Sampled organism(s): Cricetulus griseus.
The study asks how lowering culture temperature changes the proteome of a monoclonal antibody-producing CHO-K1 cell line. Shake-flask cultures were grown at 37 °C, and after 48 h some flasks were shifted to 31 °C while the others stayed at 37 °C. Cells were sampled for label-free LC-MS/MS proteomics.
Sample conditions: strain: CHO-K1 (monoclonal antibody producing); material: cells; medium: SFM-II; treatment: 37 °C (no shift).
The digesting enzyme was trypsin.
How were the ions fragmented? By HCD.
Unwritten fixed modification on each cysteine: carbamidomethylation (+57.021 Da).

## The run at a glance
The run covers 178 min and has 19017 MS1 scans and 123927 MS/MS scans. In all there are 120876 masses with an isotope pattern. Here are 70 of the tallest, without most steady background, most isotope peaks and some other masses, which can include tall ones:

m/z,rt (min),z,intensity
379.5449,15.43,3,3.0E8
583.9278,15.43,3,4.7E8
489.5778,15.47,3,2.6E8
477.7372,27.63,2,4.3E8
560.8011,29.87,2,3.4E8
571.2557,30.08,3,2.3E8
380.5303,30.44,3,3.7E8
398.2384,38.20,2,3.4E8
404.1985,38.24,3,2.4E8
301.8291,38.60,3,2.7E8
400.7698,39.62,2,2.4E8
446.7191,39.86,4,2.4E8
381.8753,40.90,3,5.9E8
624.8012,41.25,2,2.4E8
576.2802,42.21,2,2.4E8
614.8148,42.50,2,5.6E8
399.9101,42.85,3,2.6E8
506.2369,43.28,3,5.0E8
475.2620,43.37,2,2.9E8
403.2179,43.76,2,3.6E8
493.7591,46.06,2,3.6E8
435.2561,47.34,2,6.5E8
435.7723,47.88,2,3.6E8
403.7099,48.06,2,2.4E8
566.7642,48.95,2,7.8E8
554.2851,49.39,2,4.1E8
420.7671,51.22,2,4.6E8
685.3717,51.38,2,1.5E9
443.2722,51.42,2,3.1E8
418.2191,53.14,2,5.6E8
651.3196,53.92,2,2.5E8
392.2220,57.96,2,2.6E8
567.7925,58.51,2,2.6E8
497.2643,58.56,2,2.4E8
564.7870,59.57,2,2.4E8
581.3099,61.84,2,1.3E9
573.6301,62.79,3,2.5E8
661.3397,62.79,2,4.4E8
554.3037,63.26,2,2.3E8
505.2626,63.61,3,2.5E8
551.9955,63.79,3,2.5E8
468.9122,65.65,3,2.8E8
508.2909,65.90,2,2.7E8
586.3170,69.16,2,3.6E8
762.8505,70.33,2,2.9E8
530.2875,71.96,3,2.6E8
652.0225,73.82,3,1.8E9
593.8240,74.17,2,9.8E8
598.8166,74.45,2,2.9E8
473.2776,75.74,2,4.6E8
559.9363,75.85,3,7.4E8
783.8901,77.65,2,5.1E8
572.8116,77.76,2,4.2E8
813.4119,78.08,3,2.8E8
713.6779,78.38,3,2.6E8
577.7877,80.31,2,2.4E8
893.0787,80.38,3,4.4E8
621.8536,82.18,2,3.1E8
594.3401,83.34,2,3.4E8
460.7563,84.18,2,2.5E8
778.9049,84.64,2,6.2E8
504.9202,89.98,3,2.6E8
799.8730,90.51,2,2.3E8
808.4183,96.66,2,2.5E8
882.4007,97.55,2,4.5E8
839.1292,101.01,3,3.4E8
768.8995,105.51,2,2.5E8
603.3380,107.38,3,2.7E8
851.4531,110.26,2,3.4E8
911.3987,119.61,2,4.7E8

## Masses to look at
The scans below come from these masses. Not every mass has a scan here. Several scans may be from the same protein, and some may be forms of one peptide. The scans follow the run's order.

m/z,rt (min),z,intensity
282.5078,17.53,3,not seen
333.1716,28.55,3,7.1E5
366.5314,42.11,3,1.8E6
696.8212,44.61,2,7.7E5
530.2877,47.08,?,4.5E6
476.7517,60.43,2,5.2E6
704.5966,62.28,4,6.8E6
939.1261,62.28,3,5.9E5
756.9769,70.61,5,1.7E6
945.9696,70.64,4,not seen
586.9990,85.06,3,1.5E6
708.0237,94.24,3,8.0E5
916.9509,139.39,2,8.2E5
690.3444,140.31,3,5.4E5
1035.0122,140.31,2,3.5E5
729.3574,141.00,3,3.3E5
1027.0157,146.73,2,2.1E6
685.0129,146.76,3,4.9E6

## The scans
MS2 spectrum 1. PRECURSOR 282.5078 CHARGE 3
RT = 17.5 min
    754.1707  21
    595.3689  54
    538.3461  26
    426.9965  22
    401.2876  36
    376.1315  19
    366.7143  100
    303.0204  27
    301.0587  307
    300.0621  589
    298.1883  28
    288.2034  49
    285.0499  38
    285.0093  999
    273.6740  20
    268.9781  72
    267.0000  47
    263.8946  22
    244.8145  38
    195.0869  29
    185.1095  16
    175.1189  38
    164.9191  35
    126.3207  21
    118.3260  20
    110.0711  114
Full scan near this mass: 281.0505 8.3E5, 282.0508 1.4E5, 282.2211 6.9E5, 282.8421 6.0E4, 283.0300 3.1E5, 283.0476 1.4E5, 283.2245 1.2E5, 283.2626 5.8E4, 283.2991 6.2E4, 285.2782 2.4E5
Best hit: LHGHLLR 0.99
Protein: Golgi integral membrane protein 4 (Golim4, G3HQ97)
Assigned peaks: {"110.0711": "imm H", "175.1189": "y1", "244.8145": "y6+++", "288.2034": "y2", "298.1883": "y5++", "366.7143": "y6++", "401.2876": "y3", "538.3461": "y4", "595.3689": "y5"}

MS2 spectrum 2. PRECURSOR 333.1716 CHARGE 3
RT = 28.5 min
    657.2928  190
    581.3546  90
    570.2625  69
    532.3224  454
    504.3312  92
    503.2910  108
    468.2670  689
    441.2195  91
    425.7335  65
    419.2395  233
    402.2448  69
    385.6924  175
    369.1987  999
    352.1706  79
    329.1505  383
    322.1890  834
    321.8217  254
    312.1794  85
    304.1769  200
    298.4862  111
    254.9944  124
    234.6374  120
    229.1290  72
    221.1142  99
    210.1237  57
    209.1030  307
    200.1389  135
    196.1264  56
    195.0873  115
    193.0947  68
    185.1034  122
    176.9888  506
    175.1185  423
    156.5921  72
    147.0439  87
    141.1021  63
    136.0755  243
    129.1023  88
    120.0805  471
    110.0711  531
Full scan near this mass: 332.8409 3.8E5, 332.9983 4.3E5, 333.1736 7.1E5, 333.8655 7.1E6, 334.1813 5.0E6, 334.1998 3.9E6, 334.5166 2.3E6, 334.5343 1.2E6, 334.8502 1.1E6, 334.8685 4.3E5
Best hit: NLLSEHER 0.99
Protein: Golgi integral membrane protein 4 (Golim4, G3HQ97)
Assigned peaks: {"110.0711": "imm H", "175.1185": "y1", "200.1389": "a2", "210.1237": "b2-H2O", "221.1142": "y3++", "329.1505": "y5++", "385.6924": "y6++", "441.2195": "y3", "570.2625": "y4", "657.2928": "y5"}
Likely co-fragmented peptide: HALPLVGHR [z=3] - b2 209.1030, y2 312.1794, b3 322.1890, y3 369.1987, b4 419.2395, y4 468.2670, b5 532.3224, y5 581.3546

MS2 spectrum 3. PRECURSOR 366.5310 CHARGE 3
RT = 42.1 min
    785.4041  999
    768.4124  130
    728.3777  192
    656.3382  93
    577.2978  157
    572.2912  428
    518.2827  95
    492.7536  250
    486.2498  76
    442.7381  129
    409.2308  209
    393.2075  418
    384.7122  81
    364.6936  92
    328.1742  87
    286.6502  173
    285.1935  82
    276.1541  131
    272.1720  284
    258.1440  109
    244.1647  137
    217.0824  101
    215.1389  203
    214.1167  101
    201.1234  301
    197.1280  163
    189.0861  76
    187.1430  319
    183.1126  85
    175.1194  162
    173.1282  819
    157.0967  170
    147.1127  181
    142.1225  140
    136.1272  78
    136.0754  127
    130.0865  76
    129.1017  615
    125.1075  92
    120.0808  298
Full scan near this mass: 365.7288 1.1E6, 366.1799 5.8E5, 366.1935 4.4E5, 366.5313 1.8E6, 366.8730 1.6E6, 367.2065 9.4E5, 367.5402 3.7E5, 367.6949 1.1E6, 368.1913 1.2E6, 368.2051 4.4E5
Best hit: LSELHLEEK 0.99
Protein: Diphthine--ammonia ligase (Dph6, G3H5P7)
Assigned peaks: {"129.1017": "y1-H2O", "130.0865": "y1-NH3", "147.1127": "y1", "173.1282": "a2", "183.1126": "b2-H2O", "201.1234": "b2", "258.1440": "y2-H2O", "276.1541": "y2", "328.1742": "y5++", "384.7122": "y6++", "492.7536": "y8++", "518.2827": "y4"}

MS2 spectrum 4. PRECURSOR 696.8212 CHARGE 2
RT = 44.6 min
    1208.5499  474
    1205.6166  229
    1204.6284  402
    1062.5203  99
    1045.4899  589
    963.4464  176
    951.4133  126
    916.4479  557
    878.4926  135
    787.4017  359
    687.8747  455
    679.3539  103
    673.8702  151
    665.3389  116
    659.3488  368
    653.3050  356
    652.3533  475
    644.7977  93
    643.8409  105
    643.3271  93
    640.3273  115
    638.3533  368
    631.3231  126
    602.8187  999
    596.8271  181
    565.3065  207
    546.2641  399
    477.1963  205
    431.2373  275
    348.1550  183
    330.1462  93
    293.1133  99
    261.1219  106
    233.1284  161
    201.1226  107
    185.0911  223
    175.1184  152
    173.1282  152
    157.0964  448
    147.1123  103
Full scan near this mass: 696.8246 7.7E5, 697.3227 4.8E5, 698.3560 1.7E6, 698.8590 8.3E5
Best hit: SPYEEQLDQQR 0.99
Protein: Golgi integral membrane protein 4 (Golim4, G3HQ97)
Assigned peaks: {"157.0964": "a2", "175.1184": "y1", "185.0911": "b2", "233.1284": "internal-PY-CO", "261.1219": "internal-PY", "293.1133": "internal-YE", "330.1462": "b3-H2O", "348.1550": "b3", "431.2373": "y3", "477.1963": "b4", "546.2641": "y4", "644.7977": "y10-NH3++", "653.3050": "y10++", "659.3488": "y5", "787.4017": "y6", "916.4479": "y7", "1045.4899": "y8", "1208.5499": "y9"}

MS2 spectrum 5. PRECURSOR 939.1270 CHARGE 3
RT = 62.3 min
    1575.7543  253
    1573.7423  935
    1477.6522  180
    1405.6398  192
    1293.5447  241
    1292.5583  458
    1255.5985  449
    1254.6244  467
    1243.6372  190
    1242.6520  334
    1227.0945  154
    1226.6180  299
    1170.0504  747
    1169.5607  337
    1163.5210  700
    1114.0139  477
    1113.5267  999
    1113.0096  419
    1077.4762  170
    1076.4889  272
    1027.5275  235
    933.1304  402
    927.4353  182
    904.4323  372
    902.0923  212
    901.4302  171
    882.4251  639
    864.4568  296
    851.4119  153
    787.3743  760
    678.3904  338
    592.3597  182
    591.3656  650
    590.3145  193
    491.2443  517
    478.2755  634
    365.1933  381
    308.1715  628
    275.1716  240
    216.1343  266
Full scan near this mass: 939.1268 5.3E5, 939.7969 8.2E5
Best hit: LGHGLLSGEYSKPALESGDGEQVSEQK 0.99
Protein: Ubiquitin carboxyl-terminal hydrolase (Usp5, G3GUP7)
Assigned peaks: {"216.1343": "internal-SK", "275.1716": "y2", "308.1715": "b3", "365.1933": "b4", "478.2755": "b5", "491.2443": "y4", "590.3145": "y5", "591.3656": "b6", "678.3904": "b7", "787.3743": "y15++", "851.4119": "y16++", "864.4568": "b9", "882.4251": "y25+++", "901.4302": "y26+++", "904.4323": "y8", "933.1304": "precursor-H2O+++", "1027.5275": "b10", "1076.4889": "y10", "1113.0096": "y21++", "1113.5267": "b22++", "1163.5210": "y11", "1169.5607": "y22++", "1242.6520": "b12", "1254.6244": "y24++", "1292.5583": "y12", "1405.6398": "y13", "1573.7423": "y15"}

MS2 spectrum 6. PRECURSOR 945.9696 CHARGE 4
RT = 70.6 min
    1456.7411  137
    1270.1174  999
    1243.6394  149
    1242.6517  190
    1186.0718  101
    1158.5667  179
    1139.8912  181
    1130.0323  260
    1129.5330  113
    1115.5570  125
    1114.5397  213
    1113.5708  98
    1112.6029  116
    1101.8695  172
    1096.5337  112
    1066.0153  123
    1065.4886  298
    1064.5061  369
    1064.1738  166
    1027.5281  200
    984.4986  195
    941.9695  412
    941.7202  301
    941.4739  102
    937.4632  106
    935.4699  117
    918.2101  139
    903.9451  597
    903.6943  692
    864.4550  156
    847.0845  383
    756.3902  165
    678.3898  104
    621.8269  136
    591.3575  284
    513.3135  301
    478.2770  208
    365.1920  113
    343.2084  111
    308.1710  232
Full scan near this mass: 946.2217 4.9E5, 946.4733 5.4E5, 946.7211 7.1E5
Relative to scan 5, the neutral mass is about 965.49 Da heavier. The peaks in common include scan 5's b3, b4, b5, b6, b7, b9, b10 and b12. Moved by the same mass, divided by the ion's charge: that scan's y4 to 1456.7411 (y13 here), y15++ to 1270.1174 (y24++ here).
Best hit: LGHGLLSGEYSKPALESGDGEQVSEQKEVQDGIAPR 0.99
Protein: Ubiquitin carboxyl-terminal hydrolase (Usp5, G3GUP7)
Assigned peaks: {"308.1710": "b3", "343.2084": "y3", "365.1920": "b4", "478.2770": "b5", "513.3135": "y5", "591.3575": "b6", "621.8269": "b12++", "678.3898": "b7", "756.3902": "y7", "847.0845": "y24+++", "864.4550": "b9", "935.4699": "y17++", "941.4739": "precursor-H2O++++", "941.7202": "precursor-NH3++++", "941.9695": "precursor-NH3++++ isotope", "984.4986": "y9", "1027.5281": "b10", "1064.1738": "y30+++", "1064.5061": "y30+++ isotope", "1096.5337": "b11-H2O", "1101.8695": "y31+++", "1112.6029": "y10", "1114.5397": "b11", "1129.5330": "y21++", "1130.0323": "y21++ isotope", "1158.5667": "y33+++", "1186.0718": "y22++", "1242.6517": "b12", "1270.1174": "y24++", "1456.7411": "y13"}

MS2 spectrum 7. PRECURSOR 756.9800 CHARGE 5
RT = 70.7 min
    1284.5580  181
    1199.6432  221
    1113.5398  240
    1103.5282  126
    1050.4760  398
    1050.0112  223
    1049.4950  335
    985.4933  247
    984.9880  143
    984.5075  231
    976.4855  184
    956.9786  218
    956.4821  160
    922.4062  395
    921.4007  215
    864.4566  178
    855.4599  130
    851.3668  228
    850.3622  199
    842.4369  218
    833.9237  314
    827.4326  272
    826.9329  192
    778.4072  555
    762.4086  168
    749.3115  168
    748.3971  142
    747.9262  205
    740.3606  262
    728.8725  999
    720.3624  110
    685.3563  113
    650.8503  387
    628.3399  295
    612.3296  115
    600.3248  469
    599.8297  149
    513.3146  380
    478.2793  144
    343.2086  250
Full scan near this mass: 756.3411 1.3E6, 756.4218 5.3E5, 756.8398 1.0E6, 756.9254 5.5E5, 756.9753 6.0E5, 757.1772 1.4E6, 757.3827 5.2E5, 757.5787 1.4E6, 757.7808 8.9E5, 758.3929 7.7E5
The same neutral mass as scan 6, at another charge and at about the same time. The peaks in common include that scan's b5, b9, y3, y5 and y9.
Best hit: LGHGLLSGEYSKPALESGDGEQVSEQKEVQDGIAPR 0.90
Protein: Ubiquitin carboxyl-terminal hydrolase (Usp5, G3GUP7)
Assigned peaks: {"343.2086": "y3", "478.2793": "b5", "513.3146": "y5", "612.3296": "y11-NH3++", "628.3399": "y6", "685.3563": "y12++", "720.3624": "y13-NH3++", "728.8725": "y13++", "762.4086": "b15++", "778.4072": "y14++", "826.9329": "b16++", "827.4326": "b16++ isotope", "833.9237": "y15-NH3++", "842.4369": "y15++", "855.4599": "y8", "864.4566": "b9", "956.4821": "b19++", "956.9786": "b19++ isotope", "976.4855": "b20-NH3++", "984.5075": "y9", "984.9880": "b20++", "985.4933": "b20++ isotope", "1049.4950": "b21++", "1113.5398": "b22++"}

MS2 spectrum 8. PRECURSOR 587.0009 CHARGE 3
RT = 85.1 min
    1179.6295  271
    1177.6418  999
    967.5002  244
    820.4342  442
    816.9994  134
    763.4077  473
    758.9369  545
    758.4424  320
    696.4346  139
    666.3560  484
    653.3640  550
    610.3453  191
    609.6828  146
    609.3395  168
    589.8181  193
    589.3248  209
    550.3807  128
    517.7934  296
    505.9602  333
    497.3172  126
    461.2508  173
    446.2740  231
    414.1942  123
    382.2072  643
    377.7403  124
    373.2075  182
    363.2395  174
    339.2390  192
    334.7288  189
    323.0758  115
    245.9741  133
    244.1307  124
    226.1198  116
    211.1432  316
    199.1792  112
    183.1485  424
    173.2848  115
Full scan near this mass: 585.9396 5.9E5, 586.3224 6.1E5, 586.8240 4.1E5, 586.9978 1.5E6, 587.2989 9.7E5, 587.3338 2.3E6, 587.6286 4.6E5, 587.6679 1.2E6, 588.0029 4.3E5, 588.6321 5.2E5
Best hit: SGVPLKPLFGPGYTGIR 0.99
Protein: Ubiquitin carboxyl-terminal hydrolase (Usp5, G3GUP7)
Assigned peaks: {"183.1485": "internal-PL-CO", "211.1432": "internal-PL", "226.1198": "b3-H2O", "244.1307": "b3", "339.2390": "internal-PLK", "373.2075": "y7-H2O++", "382.2072": "y7++", "446.2740": "y4", "505.9602": "y14+++", "589.3248": "y11++", "609.3395": "y5", "653.3640": "y12++", "666.3560": "y6", "758.4424": "y14++", "763.4077": "y7", "820.4342": "y8", "967.5002": "y9", "1177.6418": "y11"}

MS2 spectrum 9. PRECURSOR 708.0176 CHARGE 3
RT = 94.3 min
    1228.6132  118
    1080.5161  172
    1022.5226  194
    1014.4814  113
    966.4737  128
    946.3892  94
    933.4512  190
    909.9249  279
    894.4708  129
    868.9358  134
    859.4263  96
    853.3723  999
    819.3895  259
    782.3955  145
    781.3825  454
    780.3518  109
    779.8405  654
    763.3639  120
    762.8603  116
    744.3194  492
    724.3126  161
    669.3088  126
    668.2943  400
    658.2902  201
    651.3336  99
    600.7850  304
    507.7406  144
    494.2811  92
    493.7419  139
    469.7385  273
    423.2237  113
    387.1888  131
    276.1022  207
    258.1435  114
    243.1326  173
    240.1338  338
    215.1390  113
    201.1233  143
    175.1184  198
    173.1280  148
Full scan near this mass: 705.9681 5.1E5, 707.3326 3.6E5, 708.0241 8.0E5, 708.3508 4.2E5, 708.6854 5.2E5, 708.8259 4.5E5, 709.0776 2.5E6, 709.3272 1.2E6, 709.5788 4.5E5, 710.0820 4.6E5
Best hit: EKEEIEGVSVGAILSDYQR 0.90
Protein: Diphthine--ammonia ligase (Dph6, G3H5P7)
Assigned peaks: {"175.1184": "y1", "240.1338": "b2-H2O", "258.1435": "b2", "387.1888": "b3", "668.2943": "y5", "763.3639": "y6-H2O", "781.3825": "y6", "859.4263": "y16-H2O++", "894.4708": "y7", "1022.5226": "y9", "1228.6132": "b12"}

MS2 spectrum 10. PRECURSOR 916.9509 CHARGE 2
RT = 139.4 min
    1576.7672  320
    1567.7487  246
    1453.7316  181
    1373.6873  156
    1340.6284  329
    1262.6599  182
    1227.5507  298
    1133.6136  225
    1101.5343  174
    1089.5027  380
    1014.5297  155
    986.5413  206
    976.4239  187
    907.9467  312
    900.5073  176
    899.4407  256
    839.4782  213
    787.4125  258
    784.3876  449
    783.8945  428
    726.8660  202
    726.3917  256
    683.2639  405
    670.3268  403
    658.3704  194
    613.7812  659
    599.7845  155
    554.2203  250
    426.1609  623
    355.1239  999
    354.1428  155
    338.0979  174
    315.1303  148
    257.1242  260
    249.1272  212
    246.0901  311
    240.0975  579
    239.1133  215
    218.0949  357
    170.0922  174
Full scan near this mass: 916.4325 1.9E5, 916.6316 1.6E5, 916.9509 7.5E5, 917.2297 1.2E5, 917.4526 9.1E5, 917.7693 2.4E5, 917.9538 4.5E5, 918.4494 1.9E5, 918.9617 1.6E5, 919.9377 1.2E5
Best hit: QQDAQEFFLHLINMV 0.99
Protein: Ubiquitin carboxyl-terminal hydrolase (Usp5, G3GUP7)
Assigned peaks: {"218.0949": "internal-NM-CO", "239.1133": "b2-H2O", "240.0975": "b2-NH3", "246.0901": "internal-NM", "249.1272": "y2", "257.1242": "b2", "315.1303": "internal-QDA", "354.1428": "b3-H2O", "355.1239": "b3-NH3", "426.1609": "b4-NH3", "554.2203": "b5-NH3", "613.7812": "b10-H2O++", "670.3268": "b11-H2O++", "683.2639": "b6-NH3", "726.3917": "y6", "726.8660": "b12-H2O++", "783.8945": "b13-H2O++", "784.3876": "b13-NH3++", "839.4782": "y7", "907.9467": "precursor-H2O++", "976.4239": "b8-H2O", "986.5413": "y8", "1089.5027": "b9-H2O", "1133.6136": "y9", "1227.5507": "b10-NH3", "1262.6599": "y10", "1340.6284": "b11-NH3", "1373.6873": "y11-NH3", "1453.7316": "b12-NH3", "1567.7487": "b13-NH3", "1576.7672": "y13"}

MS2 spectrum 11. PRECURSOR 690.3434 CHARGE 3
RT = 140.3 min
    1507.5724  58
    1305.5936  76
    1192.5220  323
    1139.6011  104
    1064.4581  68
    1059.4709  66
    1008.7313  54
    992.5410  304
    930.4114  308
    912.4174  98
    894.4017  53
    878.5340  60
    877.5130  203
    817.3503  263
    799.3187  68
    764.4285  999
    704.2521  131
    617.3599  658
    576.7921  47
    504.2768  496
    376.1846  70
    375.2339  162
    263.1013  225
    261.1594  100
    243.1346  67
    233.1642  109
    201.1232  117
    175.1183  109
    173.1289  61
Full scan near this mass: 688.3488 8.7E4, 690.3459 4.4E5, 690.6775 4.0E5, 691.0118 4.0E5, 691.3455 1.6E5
Best hit: AGPSDM(+15.99)ELLFDIFLETVR 0.99
Protein: Multifunctional protein CAD (I79_002575, G3GXT2)
Assigned peaks: {"173.1289": "internal-TV-CO", "175.1183": "y1", "201.1232": "internal-TV", "233.1642": "internal-LF-CO", "243.1346": "internal-EL", "261.1594": "internal-LF", "263.1013": "internal-FD", "375.2339": "y3", "376.1846": "internal-LFD", "504.2768": "y4", "617.3599": "y5", "704.2521": "b7", "764.4285": "y6", "799.3187": "b8-H2O", "877.5130": "y7", "912.4174": "b9-H2O", "930.4114": "b9", "992.5410": "y8", "1059.4709": "b10-H2O", "1139.6011": "y9", "1192.5220": "b11", "1305.5936": "b12"}

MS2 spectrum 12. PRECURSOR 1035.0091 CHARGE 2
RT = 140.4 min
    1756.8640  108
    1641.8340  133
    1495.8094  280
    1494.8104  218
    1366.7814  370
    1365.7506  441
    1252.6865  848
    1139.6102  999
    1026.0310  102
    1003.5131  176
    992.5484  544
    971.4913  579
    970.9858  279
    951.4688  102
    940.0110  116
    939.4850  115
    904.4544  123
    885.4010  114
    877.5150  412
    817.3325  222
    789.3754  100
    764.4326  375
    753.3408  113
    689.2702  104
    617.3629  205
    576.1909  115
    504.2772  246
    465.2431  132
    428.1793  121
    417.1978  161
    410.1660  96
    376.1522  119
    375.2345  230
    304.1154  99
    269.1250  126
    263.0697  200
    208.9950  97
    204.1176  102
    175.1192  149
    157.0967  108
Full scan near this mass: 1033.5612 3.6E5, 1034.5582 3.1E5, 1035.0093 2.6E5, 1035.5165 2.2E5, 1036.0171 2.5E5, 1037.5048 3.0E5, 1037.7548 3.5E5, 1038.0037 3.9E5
The same neutral mass as scan 11, in a different charge state and at about the same time. Shared peaks include that scan's y1, y3, y4, y5, y6, y7, y8 and y9.
Best hit: AGPSDM(+15.99)ELLFDIFLETVR 0.99
Protein: Multifunctional protein CAD (I79_002575, G3GXT2)
Assigned peaks: {"175.1192": "y1", "263.0697": "internal-DM(+15.99)", "375.2345": "y3", "410.1660": "b5-H2O", "428.1793": "b5", "504.2772": "y4", "617.3629": "y5", "753.3408": "b8-CH4SO", "764.4326": "y6", "817.3325": "b8", "877.5150": "y7", "970.9858": "y16++", "971.4913": "y16++ isotope", "992.5484": "y8", "1026.0310": "precursor-H2O++", "1139.6102": "y9", "1252.6865": "y10", "1365.7506": "y11", "1494.8104": "y12", "1495.8094": "y12 isotope", "1641.8340": "y13", "1756.8640": "y14"}

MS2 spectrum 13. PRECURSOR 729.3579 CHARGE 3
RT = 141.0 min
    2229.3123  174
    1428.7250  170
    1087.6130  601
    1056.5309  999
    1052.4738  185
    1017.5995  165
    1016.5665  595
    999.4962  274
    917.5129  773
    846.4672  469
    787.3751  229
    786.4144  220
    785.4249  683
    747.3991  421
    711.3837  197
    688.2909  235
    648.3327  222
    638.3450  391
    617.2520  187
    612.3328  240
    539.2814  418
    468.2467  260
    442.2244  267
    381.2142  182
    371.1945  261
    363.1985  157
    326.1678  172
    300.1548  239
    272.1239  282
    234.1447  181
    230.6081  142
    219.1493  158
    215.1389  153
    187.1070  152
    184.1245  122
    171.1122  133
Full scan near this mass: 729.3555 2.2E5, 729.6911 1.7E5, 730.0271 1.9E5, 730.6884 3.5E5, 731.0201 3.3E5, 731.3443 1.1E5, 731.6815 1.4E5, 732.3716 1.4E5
Best hit: VSEWDAVETIGDVFVASFSK 0.99
Protein: Rho guanine nucleotide exchange factor 10 (Arhgef10, A0A9J7J650)
Assigned peaks: {"171.1122": "internal-AV", "187.1070": "b2", "215.1389": "internal-TI", "234.1447": "y2", "272.1239": "internal-GDV", "300.1548": "internal-AVE", "363.1985": "y3-H2O", "381.2142": "y3", "468.2467": "y4", "539.2814": "y5", "617.2520": "b5", "638.3450": "y6", "688.2909": "b6", "785.4249": "y7", "787.3751": "b7", "999.4962": "y9", "1056.5309": "y10"}

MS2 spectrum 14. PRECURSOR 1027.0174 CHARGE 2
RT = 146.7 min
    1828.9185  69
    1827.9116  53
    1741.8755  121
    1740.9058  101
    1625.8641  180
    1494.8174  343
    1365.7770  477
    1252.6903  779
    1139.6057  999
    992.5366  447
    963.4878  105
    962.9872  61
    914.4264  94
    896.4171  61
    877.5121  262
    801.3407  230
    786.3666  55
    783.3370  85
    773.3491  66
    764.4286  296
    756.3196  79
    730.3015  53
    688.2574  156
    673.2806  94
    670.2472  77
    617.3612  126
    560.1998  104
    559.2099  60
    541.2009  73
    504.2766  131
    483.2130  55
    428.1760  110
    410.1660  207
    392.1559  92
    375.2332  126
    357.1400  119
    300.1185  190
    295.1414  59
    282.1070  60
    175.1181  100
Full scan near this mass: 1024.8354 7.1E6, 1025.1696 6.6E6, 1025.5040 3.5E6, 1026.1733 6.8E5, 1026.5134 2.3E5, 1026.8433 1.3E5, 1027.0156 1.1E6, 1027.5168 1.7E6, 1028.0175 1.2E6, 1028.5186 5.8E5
Relative to scan 12, the neutral mass is about 15.98 Da lighter. Recurring here: scan 12's y5, y6, y7, y8, y9, y10, y11 and y12. Shifted by that mass, divided by the ion's charge: that scan's b8 to 801.3407, y13 to 1625.8641, y16++ to 962.9872.
Best hit: AGPSDMELLFDIFLETVR 0.99
Protein: Multifunctional protein CAD (I79_002575, G3GXT2)
Assigned peaks: {"175.1181": "y1", "282.1070": "internal-PSD-H2O", "295.1414": "b4-H2O", "300.1185": "internal-PSD", "357.1400": "internal-GPSD", "375.2332": "y3", "410.1660": "b5-H2O", "428.1760": "b5", "504.2766": "y4", "541.2009": "b6-H2O", "559.2099": "b6", "560.1998": "internal-PSDME", "617.3612": "y5", "670.2472": "b7-H2O", "673.2806": "internal-PSDMEL", "688.2574": "b7", "764.4286": "y6", "773.3491": "a8", "783.3370": "b8-H2O", "801.3407": "b8", "877.5121": "y7", "896.4171": "b9-H2O", "914.4264": "b9", "962.9872": "y16++", "963.4878": "y16++ isotope", "992.5366": "y8", "1139.6057": "y9", "1252.6903": "y10", "1365.7770": "y11", "1494.8174": "y12", "1625.8641": "y13", "1827.9116": "y15", "1828.9185": "y15 isotope"}

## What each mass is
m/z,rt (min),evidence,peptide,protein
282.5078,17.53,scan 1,LHGHLLR,Golim4
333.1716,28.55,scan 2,NLLSEHER,Golim4
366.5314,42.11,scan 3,LSELHLEEK,Dph6
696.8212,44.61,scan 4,SPYEEQLDQQR,Golim4
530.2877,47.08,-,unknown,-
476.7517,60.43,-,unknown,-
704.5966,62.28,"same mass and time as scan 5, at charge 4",LGHGLLSGEYSKPALESGDGEQVSEQK,Usp5
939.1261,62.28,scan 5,LGHGLLSGEYSKPALESGDGEQVSEQK,Usp5
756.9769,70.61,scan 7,LGHGLLSGEYSKPALESGDGEQVSEQKEVQDGIAPR,Usp5
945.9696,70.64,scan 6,LGHGLLSGEYSKPALESGDGEQVSEQKEVQDGIAPR,Usp5
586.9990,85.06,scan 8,SGVPLKPLFGPGYTGIR,Usp5
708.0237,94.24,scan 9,EKEEIEGVSVGAILSDYQR,Dph6
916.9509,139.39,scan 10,QQDAQEFFLHLINMV,Usp5
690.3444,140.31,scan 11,AGPSDM(+15.99)ELLFDIFLETVR,Multifunctional protein CAD (G3GXT2)
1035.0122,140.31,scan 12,AGPSDM(+15.99)ELLFDIFLETVR,Multifunctional protein CAD (G3GXT2)
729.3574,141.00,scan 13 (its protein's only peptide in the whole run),VSEWDAVETIGDVFVASFSK,Arhgef10 (rests on one peptide)
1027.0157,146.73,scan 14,AGPSDMELLFDIFLETVR,Multifunctional protein CAD (G3GXT2)
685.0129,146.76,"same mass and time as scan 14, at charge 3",AGPSDMELLFDIFLETVR,Multifunctional protein CAD (G3GXT2)

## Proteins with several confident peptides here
- Scans 1, 2 and 4: 3 peptides of Golgi integral membrane protein 4 (Golim4, G3HQ97). These scans cover residues 205-212, 400-410 and 434-440 of its 687 residues.
- Scans 3 and 9: 2 peptides of Diphthine--ammonia ligase (Dph6, G3H5P7). These scans cover residues 105-123 and 242-250 of its 267 residues.
- Scans 5, 6, 7, 8 and 10: 4 peptides of Ubiquitin carboxyl-terminal hydrolase (Usp5, G3GUP7). These scans cover residues 313-329, 380-415 and 433-447 of its 835 residues.